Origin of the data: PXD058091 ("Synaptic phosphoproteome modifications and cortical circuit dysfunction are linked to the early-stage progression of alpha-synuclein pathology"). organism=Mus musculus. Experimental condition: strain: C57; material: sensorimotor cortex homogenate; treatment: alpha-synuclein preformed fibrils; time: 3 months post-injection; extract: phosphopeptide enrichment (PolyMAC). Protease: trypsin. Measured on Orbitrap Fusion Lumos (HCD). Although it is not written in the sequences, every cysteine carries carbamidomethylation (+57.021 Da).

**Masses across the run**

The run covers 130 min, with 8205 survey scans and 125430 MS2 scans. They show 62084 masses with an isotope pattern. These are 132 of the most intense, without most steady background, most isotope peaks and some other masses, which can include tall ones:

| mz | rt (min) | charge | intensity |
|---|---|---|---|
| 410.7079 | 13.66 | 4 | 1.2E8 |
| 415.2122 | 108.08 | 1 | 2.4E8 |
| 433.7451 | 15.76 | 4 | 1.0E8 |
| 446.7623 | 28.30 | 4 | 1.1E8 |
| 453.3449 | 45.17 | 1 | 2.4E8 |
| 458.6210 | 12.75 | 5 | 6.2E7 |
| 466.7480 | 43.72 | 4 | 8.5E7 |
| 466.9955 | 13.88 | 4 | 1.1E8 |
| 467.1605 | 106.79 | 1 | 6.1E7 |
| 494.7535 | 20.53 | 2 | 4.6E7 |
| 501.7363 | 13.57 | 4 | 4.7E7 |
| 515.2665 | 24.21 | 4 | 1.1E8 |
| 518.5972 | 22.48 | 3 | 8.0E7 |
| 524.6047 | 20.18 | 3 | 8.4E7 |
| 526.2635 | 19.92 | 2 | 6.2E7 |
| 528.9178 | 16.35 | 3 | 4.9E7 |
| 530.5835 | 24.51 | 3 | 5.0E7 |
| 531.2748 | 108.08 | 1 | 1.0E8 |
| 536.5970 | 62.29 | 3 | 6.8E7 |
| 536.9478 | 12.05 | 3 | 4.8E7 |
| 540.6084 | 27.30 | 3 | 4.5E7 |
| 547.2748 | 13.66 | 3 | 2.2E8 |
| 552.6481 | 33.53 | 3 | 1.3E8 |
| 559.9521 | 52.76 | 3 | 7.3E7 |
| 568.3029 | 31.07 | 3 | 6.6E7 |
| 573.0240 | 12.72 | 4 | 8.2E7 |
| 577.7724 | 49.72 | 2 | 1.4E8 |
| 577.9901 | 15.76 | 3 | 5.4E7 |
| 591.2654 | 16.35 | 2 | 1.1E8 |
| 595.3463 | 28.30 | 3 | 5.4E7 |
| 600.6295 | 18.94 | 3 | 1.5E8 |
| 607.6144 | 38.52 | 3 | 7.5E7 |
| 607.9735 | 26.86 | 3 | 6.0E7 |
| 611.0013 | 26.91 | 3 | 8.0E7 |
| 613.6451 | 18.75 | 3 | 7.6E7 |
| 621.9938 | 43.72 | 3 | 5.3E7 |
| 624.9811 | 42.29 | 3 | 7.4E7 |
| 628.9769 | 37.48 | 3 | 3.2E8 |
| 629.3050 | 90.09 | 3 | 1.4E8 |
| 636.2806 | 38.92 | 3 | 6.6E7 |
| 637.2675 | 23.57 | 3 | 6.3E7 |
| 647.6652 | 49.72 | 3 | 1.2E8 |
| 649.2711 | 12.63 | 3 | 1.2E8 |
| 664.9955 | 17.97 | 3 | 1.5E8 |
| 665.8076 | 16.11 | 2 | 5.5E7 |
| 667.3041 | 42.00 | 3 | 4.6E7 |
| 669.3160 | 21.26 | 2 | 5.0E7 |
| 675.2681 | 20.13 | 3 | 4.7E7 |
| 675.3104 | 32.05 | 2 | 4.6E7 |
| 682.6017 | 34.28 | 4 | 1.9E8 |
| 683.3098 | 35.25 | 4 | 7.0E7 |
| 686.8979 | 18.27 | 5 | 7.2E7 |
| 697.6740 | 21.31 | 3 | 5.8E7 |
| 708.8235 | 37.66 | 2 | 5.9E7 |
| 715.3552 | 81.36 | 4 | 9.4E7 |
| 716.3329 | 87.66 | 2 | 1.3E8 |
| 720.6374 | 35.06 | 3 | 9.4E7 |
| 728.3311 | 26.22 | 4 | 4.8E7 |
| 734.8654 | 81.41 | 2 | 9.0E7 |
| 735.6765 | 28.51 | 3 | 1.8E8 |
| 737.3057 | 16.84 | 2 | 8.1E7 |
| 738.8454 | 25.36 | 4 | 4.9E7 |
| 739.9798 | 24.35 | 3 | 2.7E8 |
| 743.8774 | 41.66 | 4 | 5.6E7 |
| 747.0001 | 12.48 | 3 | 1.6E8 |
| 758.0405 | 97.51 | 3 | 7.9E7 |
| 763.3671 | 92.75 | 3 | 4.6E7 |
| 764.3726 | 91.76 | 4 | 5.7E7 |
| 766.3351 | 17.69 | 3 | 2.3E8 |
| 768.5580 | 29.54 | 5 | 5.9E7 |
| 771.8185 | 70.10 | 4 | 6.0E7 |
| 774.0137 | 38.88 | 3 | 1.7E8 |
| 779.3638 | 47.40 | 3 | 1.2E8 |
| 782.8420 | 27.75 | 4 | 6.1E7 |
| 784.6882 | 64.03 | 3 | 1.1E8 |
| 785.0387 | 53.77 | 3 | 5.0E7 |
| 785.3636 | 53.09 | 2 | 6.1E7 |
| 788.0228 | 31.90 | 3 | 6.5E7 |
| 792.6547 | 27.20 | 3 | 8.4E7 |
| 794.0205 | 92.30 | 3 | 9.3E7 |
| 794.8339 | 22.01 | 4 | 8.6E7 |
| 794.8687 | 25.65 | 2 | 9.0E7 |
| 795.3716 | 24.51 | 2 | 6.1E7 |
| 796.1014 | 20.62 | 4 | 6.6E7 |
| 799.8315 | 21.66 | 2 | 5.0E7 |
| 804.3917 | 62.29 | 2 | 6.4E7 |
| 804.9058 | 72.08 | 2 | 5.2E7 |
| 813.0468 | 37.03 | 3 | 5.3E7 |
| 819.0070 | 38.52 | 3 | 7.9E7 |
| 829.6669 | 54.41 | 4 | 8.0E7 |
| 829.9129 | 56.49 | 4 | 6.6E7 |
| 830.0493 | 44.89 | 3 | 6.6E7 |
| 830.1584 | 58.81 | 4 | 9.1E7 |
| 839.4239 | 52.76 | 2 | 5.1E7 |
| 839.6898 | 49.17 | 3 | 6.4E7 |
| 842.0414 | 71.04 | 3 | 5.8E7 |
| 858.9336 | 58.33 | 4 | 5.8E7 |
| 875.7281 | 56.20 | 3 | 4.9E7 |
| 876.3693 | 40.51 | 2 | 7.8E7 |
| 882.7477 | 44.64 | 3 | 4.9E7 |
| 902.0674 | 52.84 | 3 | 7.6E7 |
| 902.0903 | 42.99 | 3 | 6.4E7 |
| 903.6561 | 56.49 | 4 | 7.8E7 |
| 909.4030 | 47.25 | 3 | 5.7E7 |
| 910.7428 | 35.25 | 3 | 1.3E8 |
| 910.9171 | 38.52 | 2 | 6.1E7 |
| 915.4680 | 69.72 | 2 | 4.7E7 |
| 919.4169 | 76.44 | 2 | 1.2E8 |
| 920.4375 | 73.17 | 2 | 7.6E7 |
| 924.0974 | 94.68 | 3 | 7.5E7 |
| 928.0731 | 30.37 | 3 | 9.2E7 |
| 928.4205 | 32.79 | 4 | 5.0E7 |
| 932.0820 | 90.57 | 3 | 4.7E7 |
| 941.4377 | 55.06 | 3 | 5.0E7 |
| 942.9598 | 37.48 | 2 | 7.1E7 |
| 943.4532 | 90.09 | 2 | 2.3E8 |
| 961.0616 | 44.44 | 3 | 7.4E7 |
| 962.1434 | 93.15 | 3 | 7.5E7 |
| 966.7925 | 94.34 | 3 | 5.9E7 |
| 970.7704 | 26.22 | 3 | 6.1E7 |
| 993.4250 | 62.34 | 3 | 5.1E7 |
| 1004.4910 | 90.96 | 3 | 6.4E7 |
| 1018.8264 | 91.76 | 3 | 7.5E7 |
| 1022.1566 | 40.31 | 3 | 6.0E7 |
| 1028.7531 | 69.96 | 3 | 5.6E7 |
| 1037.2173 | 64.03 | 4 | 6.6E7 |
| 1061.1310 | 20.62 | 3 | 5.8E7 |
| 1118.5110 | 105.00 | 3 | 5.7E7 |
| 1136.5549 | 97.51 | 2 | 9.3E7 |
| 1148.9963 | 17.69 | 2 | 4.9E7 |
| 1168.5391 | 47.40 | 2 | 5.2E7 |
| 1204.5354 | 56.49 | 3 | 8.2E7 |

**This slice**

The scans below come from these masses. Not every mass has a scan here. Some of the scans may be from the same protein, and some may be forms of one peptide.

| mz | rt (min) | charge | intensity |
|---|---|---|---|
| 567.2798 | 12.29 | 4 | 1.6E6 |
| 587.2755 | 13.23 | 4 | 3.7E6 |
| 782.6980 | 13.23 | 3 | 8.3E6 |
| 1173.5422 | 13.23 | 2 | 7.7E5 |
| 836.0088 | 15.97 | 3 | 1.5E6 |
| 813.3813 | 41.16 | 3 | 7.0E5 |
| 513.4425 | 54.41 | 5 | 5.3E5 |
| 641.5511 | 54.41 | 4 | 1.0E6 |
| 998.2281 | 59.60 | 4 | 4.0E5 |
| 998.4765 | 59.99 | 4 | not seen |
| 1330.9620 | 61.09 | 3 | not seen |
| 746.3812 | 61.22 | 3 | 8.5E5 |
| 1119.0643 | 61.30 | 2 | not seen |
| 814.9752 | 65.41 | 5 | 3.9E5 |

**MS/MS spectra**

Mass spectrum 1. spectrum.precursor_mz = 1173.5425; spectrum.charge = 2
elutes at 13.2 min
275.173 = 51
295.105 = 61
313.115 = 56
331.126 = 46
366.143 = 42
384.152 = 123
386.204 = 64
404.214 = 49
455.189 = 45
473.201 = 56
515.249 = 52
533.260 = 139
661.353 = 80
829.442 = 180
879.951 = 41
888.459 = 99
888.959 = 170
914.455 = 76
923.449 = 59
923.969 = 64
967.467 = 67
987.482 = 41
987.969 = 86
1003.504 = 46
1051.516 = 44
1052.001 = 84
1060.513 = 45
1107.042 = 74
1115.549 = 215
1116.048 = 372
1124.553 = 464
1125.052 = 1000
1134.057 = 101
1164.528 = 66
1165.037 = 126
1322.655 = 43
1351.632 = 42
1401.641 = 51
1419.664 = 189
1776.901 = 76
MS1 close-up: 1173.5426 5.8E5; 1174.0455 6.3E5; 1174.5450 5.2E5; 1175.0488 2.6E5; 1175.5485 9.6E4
Fragment annotation: 275.173 (y2 +QK) | 404.214 (y3 +E) | 533.260 (y4 +E) | 661.353 (y5 +K) | 829.442 (y7 +PA) | 1052.001 (y20^2) | 331.126 (b3 +ENS) | 473.201 (b5 +AA) | 967.467 (b10) | 386.204 (y3-H2O) | 515.249 (y4-H2O) | 888.459 (y17-H3PO4^2) | 923.969 (y18-H3PO4^2) | 313.115 (b3-H2O) | 384.152 (b4-H2O) | 455.189 (b5-H2O) | 1419.664 (b15-H3PO4) | 987.482 (b20-H3PO4^2) | 1124.553 (precursor-H3PO4^2) | 1164.528 (precursor-H2O^2) | 1165.037 (precursor-NH3^2) | 888.959 (y17-H3PO4^2+i) | 1125.052 (precursor-H3PO4^2+i)
Proposed peptides: {"ENSAAPSPGRPQSAS[+79.9663]PAKEEQK": "85%", "ENSAAPSPGRPQS[+79.9663]ASPAKEEQK": "15%"}
From: Paralemmin-1 (Palm, Q9Z0P4)

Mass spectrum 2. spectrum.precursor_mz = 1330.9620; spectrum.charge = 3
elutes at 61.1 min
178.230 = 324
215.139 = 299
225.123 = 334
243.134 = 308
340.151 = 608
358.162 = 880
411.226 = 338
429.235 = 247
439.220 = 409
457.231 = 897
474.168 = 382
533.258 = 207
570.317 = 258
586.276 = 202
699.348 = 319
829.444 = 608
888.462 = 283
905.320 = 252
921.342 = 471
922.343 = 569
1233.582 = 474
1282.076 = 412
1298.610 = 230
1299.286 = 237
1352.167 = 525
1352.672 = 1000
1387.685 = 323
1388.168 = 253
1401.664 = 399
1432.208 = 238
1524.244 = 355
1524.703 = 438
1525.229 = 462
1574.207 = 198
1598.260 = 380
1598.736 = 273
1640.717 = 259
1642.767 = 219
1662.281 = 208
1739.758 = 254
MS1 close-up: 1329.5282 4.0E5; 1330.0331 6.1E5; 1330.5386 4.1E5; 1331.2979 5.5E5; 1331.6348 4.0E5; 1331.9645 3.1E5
Fragment annotation: 533.258 (y4) | 829.444 (y7 +PAK) | 243.134 (b2 +EI) | 358.162 (b3 +D) | 457.231 (b4 +V) | 570.317 (b5 +L) | 888.462 (y17-H2O^2) | 1352.167 (y27-H3PO4^2) | 1387.685 (y28-H3PO4^2) | 1524.244 (y31-H3PO4^2) | 225.123 (b2-H2O) | 340.151 (b3-H2O) | 439.220 (b4-H2O) | 215.139 (a2) | 429.235 (a4) | 1352.672 (y27-H3PO4^2+i)
Proposed peptides: {"EIDVLEFGESAPAAS[+79.9663]KEN[+0.9840]SAAPSPGRPQSASPAKEEQK": "60%", "EIDVLEFGESAPAAS[+79.9663]KENSAAPSPGRPQ[+0.9840]SASPAKEEQK": "20%", "EIDVLEFGESAPAASKENSAAPSPGRPQSAS[+79.9663]PAKEEQK at M+1": "5%"}
From: Paralemmin-1 (Palm, Q9Z0P4)

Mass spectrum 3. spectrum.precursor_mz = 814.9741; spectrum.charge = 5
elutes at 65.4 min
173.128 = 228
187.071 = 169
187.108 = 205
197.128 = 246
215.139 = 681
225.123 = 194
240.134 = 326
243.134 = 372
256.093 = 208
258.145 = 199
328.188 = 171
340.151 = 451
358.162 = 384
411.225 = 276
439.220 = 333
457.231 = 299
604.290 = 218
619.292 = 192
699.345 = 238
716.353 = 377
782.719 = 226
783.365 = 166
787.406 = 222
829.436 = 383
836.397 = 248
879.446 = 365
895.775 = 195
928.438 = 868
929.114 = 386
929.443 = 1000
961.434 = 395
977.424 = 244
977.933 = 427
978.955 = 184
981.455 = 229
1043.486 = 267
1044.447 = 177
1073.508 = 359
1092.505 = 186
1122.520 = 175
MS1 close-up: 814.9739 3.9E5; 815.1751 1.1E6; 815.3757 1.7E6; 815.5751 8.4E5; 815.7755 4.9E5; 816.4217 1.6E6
Fragment annotation: 829.436 (y7) | 977.424 (y17^2) | 243.134 (b2 +EI) | 358.162 (b3 +D) | 457.231 (b4 +V) | 699.345 (b6 +LE) | 258.145 (y2-NH3) | 836.397 (y15-H3PO4^2) | 928.438 (y17-H3PO4^2) | 225.123 (b2-H2O) | 340.151 (b3-H2O) | 439.220 (b4-H2O) | 978.955 (b19-H2O^2) | 215.139 (a2) | 187.071 (GE internal) | 240.134 (APA internal) | 328.188 (IDV internal) | 977.933 (y17^2+i)
Proposed peptides: {"EIDVLEFGESAPAASKENSAAPSPGRPQS[+79.9663]AS[+79.9663]PAKEEQK at M+1": "40%", "EIDVLEFGESAPAASKENSAAPS[+79.9663]PGRPQSAS[+79.9663]PAKEEQK at M+1": "15%"}
From: Paralemmin-1 (Palm, Q9Z0P4), if the peptide is right

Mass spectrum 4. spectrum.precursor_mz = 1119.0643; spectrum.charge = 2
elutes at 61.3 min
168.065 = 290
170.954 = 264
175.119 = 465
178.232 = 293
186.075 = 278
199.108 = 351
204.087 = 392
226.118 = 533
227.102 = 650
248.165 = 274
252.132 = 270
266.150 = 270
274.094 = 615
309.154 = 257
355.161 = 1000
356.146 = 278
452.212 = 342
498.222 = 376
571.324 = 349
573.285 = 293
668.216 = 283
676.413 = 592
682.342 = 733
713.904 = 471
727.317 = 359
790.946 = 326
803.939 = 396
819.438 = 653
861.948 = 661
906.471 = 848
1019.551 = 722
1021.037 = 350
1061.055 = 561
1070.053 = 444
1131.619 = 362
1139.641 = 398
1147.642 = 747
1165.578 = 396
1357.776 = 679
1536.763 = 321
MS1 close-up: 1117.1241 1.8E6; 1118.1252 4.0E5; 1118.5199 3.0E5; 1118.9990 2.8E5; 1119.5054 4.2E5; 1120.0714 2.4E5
Fragment annotation: 175.119 (y1 +R) | 819.438 (y7) | 906.471 (y8 +S) | 1019.551 (y9 +L) | 1147.642 (y10 +K) | 1357.776 (y12 +PI) | 861.948 (y15^2 +PTS[+79.9663]) | 713.904 (y13-H3PO4^2) | 498.222 (b5-NH3)
Proposed peptides: {"LQTGDPTS[+79.9663]PIKLSPTSPVYR": "85%"}
From: Microtubule-associated tumor suppressor candidate 2 homolog (Mtus2, Q3UHD3)

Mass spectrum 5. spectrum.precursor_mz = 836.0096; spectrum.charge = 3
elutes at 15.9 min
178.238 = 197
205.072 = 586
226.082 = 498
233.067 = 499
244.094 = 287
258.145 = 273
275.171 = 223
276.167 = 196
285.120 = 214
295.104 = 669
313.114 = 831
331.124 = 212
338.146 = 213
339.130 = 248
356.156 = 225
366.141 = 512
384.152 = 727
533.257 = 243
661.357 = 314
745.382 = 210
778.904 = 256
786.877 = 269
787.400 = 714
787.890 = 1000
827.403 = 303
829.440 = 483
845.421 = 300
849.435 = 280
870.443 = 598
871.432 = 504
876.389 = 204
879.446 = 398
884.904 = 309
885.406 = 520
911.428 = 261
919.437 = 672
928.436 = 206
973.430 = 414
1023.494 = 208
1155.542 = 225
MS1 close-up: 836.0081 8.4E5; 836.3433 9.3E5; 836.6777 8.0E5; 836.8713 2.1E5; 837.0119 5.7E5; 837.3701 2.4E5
Fragment annotation: 275.171 (y2 +QK) | 533.257 (y4 +EE) | 661.357 (y5 +K) | 829.440 (y7 +PA) | 244.094 (b2 +EN) | 258.145 (y2-NH3) | 928.436 (y17-H3PO4^2) | 226.082 (b2-H2O) | 313.114 (b3-H3PO4) | 384.152 (b4-H3PO4)
Proposed peptides: {"ENS[+79.9663]AAPS[+79.9663]PGRPQSAS[+79.9663]PAKEEQK": "30%", "ENSAAPS[+79.9663]PGRPQS[+79.9663]AS[+79.9663]PAKEEQK": "25%", "ENS[+79.9663]AAPSPGRPQS[+79.9663]AS[+79.9663]PAKEEQK": "5%", "ENS[+79.9663]AAPS[+79.9663]PGRPQS[+79.9663]ASPAKEEQK": "5%"}
From: Paralemmin-1 (Palm, Q9Z0P4), if the peptide is right

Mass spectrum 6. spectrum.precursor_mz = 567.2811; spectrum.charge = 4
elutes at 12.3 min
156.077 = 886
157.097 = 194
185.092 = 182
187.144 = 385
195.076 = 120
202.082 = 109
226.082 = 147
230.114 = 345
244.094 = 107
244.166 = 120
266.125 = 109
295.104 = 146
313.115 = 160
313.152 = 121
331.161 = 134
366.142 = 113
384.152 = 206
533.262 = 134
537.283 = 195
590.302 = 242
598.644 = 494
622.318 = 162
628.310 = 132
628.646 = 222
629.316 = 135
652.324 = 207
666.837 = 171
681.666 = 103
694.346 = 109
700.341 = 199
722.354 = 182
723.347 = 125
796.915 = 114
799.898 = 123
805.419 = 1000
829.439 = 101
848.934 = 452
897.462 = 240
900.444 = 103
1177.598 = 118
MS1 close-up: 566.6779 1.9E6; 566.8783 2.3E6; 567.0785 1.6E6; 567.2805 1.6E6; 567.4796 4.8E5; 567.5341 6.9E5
Fragment annotation: 533.262 (y4) | 829.439 (y7 +PAK) | 805.419 (y15^2) | 537.283 (y15^3) | 848.934 (y16^2 +S) | 897.462 (y17^2 +P) | 598.644 (y17^3) | 622.318 (y18^3 +A) | 244.094 (b2 +EN) | 796.915 (y15-NH3^2) | 226.082 (b2-H2O) | 313.115 (b3-H2O) | 384.152 (b4-H2O) | 157.097 (PS-CO internal) | 185.092 (PS internal) | 202.082 (NS internal) | 230.114 (SAA internal) | 313.152 (PQS internal)
Proposed peptides: {"ENSAAPSPGRPQSASPAKEEQK": "90%"}
From: Paralemmin-1 (Palm, Q9Z0P4)

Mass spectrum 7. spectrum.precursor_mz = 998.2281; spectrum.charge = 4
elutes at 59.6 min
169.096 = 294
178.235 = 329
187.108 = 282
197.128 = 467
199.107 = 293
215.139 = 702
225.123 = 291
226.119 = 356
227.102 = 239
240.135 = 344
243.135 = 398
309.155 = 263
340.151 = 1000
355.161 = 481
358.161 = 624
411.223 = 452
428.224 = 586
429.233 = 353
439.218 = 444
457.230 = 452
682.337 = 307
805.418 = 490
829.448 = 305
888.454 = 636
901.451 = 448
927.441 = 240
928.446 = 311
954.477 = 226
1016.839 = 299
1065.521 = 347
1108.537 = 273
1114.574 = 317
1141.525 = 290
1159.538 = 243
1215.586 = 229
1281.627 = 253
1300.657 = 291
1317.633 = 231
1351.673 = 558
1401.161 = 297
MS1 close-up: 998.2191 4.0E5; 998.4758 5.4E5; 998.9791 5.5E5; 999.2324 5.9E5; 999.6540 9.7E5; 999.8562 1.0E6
Fragment annotation: 829.448 (y7) | 805.418 (y15^2) | 243.135 (b2 +EI) | 358.161 (b3 +D) | 457.230 (b4 +V) | 888.454 (y17-H3PO4^2) | 928.446 (y17-H2O^2) | 1351.673 (y27-H3PO4^2) | 225.123 (b2-H2O) | 340.151 (b3-H2O) | 439.218 (b4-H2O) | 215.139 (a2) | 429.233 (a4) | 169.096 (AP internal) | 226.119 (PQ internal) | 240.135 (APA internal)
Proposed peptides: {"EIDVLEFGESAPAASKENSAAPS[+79.9663]PGRPQSASPAKEEQK": "55%"}
From: Paralemmin-1 (Palm, Q9Z0P4), if the peptide is right

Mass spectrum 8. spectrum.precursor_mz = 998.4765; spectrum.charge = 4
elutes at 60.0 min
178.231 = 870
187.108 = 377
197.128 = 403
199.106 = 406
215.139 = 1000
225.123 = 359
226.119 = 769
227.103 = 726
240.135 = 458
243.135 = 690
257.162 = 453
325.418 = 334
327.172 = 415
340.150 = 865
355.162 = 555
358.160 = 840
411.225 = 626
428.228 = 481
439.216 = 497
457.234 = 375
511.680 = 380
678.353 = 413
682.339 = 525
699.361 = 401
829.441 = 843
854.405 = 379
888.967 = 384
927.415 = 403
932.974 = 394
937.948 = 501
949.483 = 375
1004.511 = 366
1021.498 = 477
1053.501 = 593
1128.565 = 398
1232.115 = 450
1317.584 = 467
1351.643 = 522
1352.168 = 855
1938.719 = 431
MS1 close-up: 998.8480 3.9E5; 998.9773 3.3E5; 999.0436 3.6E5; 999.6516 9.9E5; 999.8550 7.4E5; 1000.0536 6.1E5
Fragment annotation: 829.441 (y7) | 932.974 (y18^2) | 854.405 (y24^3) | 243.135 (b2 +EI) | 358.160 (b3 +D) | 457.234 (b4 +V) | 699.361 (b6 +LE) | 257.162 (y2-H2O) | 1232.115 (y24-H3PO4^2) | 225.123 (b2-H2O) | 340.150 (b3-H2O) | 439.216 (b4-H2O) | 215.139 (a2) | 240.135 (APA internal)
Proposed peptides: {"EIDVLEFGESAPAASKENS[+79.9663]AAPSPGRPQSASPAKEEQK at M+1": "25%", "EIDVLEFGESAPAAS[+79.9663]KENSAAPSPGRPQSASPAKEEQK at M+1": "20%", "EIDVLEFGES[+79.9663]APAASKENSAAPSPGRPQSASPAKEEQK at M+1": "5%", "EIDVLEFGESAPAASKENSAAPS[+79.9663]PGRPQSASPAKEEQK at M+1": "5%"}
From: Paralemmin-1 (Palm, Q9Z0P4), if the peptide is right

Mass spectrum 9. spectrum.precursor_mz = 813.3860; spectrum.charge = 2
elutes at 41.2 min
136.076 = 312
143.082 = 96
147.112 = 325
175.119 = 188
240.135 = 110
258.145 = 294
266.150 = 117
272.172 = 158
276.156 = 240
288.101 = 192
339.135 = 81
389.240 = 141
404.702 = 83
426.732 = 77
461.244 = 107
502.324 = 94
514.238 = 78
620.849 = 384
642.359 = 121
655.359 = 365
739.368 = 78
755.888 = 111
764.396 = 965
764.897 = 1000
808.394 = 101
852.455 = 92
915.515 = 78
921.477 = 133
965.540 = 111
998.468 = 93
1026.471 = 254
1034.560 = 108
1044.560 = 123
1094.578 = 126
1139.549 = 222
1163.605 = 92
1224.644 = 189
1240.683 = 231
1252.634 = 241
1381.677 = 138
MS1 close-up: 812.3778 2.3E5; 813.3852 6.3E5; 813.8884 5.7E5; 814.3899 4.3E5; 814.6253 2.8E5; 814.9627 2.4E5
Fragment annotation: 147.112 (y1 +K) | 276.156 (y2 +E) | 389.240 (y3 +L) | 502.324 (y4 +L) | 915.515 (y7 +RQE) | 1044.560 (y8 +E) | 1240.683 (y10 +PV) | 620.849 (y10^2) | 258.145 (y2-H2O) | 655.359 (y11-H3PO4^2) | 288.101 (b3-H3PO4) | 1026.471 (b9-H3PO4) | 1139.549 (b10-H3PO4) | 1252.634 (b11-H3PO4) | 1381.677 (b12-H3PO4) | 764.396 (precursor-H3PO4^2) | 739.368 (PVERQE internal) | 764.897 (precursor-H3PO4^2+i)
Proposed peptides: {"SMS[+79.9663]PVERQELLEK": "98%"}
From: Microtubule-associated tumor suppressor candidate 2 homolog (Mtus2, Q3UHD3)

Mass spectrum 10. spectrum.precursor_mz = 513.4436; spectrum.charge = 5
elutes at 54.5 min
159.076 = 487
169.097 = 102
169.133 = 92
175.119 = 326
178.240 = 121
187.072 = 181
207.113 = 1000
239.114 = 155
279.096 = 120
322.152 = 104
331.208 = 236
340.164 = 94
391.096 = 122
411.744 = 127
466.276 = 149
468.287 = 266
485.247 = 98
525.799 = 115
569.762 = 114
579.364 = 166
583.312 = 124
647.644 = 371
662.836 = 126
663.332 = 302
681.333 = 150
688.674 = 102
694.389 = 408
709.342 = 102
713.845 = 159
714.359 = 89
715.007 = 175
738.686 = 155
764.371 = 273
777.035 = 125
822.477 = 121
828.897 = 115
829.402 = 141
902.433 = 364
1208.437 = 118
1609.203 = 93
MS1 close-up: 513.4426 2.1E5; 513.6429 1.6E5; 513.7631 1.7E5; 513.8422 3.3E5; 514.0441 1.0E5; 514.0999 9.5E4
Fragment annotation: 175.119 (y1 +R) | 466.276 (y3 +YK) | 579.364 (y4 +I) | 694.389 (y5 +D) | 822.477 (y6 +K) | 411.744 (y6^2) | 468.287 (y7^2 +I) | 525.799 (y8^2 +D) | 583.312 (y9^2 +D) | 663.332 (y10^2 +C) | 713.845 (y11^2 +T) | 764.371 (y12^2 +T) | 828.897 (y13^2 +E) | 902.433 (y14^2 +F) | 647.644 (y15^3 +H) | 681.333 (y16^3 +T) | 715.007 (y17^3 +T) | 738.686 (y18^3 +A) | 777.035 (y19^3 +D) | 207.113 (a2) | 159.076 (DA-CO internal) | 187.072 (DA internal) | 239.114 (TH internal) | 279.096 (YD internal) | 829.402 (y13^2+i)
Proposed peptides: {"AYDATTHFETTCDDIKDIYKR": "99%"}
From: Rab GDP dissociation inhibitor beta (Gdi2, Q61598)

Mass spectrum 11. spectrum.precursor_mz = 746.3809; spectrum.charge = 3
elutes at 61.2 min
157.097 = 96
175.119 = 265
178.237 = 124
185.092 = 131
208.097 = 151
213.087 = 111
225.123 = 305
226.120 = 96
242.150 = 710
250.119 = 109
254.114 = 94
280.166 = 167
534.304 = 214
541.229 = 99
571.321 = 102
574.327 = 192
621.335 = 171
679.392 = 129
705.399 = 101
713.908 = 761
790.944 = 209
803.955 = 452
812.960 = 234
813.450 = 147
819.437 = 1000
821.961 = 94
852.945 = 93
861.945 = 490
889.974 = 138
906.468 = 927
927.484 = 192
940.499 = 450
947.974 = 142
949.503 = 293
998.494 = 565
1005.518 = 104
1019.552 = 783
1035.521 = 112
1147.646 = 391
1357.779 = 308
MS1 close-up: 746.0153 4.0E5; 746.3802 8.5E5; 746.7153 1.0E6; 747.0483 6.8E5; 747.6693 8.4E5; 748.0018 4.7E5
Same neutral mass as scan 4, in a different charge state and at about the same time. Shared peaks include scan 4's y1, y7, y8, y9, y10, y12 and y15^2.
Fragment annotation: 175.119 (y1 +R) | 534.304 (y4 +PVY) | 621.335 (y5 +S) | 819.437 (y7 +PT) | 906.468 (y8 +S) | 1019.552 (y9 +L) | 1147.646 (y10 +K) | 574.327 (y10^2) | 1357.779 (y12 +PI) | 679.392 (y12^2) | 861.945 (y15^2 +PTS[+79.9663]) | 947.974 (y17^2 +GD) | 998.494 (y18^2 +T) | 242.150 (b2 +LQ) | 713.908 (y13-H3PO4^2) | 812.960 (y15-H3PO4^2) | 852.945 (y15-H2O^2) | 949.503 (y18-H3PO4^2) | 225.123 (b2-NH3) | 157.097 (SP-CO internal) | 185.092 (SP internal) | 213.087 (DP internal)
Proposed peptides: {"LQTGDPTS[+79.9663]PIKLSPTSPVYR": "98%"}
From: Microtubule-associated tumor suppressor candidate 2 homolog (Mtus2, Q3UHD3)

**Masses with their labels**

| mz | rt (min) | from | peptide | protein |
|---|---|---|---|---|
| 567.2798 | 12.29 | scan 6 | ENSAAPSPGRPQSASPAKEEQK | Palm |
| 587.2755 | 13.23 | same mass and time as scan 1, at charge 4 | ENSAAPSPGRPQSAS[+79.9663]PAKEEQK (site uncertain) | Palm |
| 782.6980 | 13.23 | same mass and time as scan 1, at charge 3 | ENSAAPSPGRPQSAS[+79.9663]PAKEEQK (site uncertain) | Palm |
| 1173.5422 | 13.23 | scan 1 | ENSAAPSPGRPQSAS[+79.9663]PAKEEQK (site uncertain) | Palm |
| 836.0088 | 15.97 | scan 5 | ENS[+79.9663]AAPS[+79.9663]PGRPQSAS[+79.9663]PAKEEQK (only a guess) | Palm, if the peptide is right |
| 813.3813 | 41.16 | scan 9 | SMS[+79.9663]PVERQELLEK | Mtus2 |
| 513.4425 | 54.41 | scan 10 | AYDATTHFETTCDDIKDIYKR | Gdi2 |
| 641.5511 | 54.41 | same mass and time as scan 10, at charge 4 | AYDATTHFETTCDDIKDIYKR | Gdi2 |
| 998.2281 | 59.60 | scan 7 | EIDVLEFGESAPAASKENSAAPS[+79.9663]PGRPQSASPAKEEQK (uncertain) | Palm, if the peptide is right |
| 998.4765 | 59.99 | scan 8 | EIDVLEFGESAPAASKENS[+79.9663]AAPSPGRPQSASPAKEEQK at M+1 (only a guess) | Palm, if the peptide is right |
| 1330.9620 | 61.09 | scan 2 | EIDVLEFGESAPAAS[+79.9663]KEN[+0.9840]SAAPSPGRPQSASPAKEEQK (modification uncertain) | Palm |
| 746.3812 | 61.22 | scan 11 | LQTGDPTS[+79.9663]PIKLSPTSPVYR | Mtus2 |
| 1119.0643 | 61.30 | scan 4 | LQTGDPTS[+79.9663]PIKLSPTSPVYR | Mtus2 |
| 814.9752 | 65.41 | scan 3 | EIDVLEFGESAPAASKENSAAPSPGRPQS[+79.9663]AS[+79.9663]PAKEEQK at M+1 (only a guess) | Palm, if the peptide is right |

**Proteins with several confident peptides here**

- Scans 1, 2 and 6: 2 peptides of Paralemmin-1 (Palm, Q9Z0P4). These scans cover residues 94-131 of its 383 residues. Scans 3, 5, 7 and 8 may belong here too.
- Scans 4, 9 and 11: 2 peptides of Microtubule-associated tumor suppressor candidate 2 homolog (Mtus2, Q3UHD3). These scans cover residues 330-342 and 1317-1336 of its 1353 residues.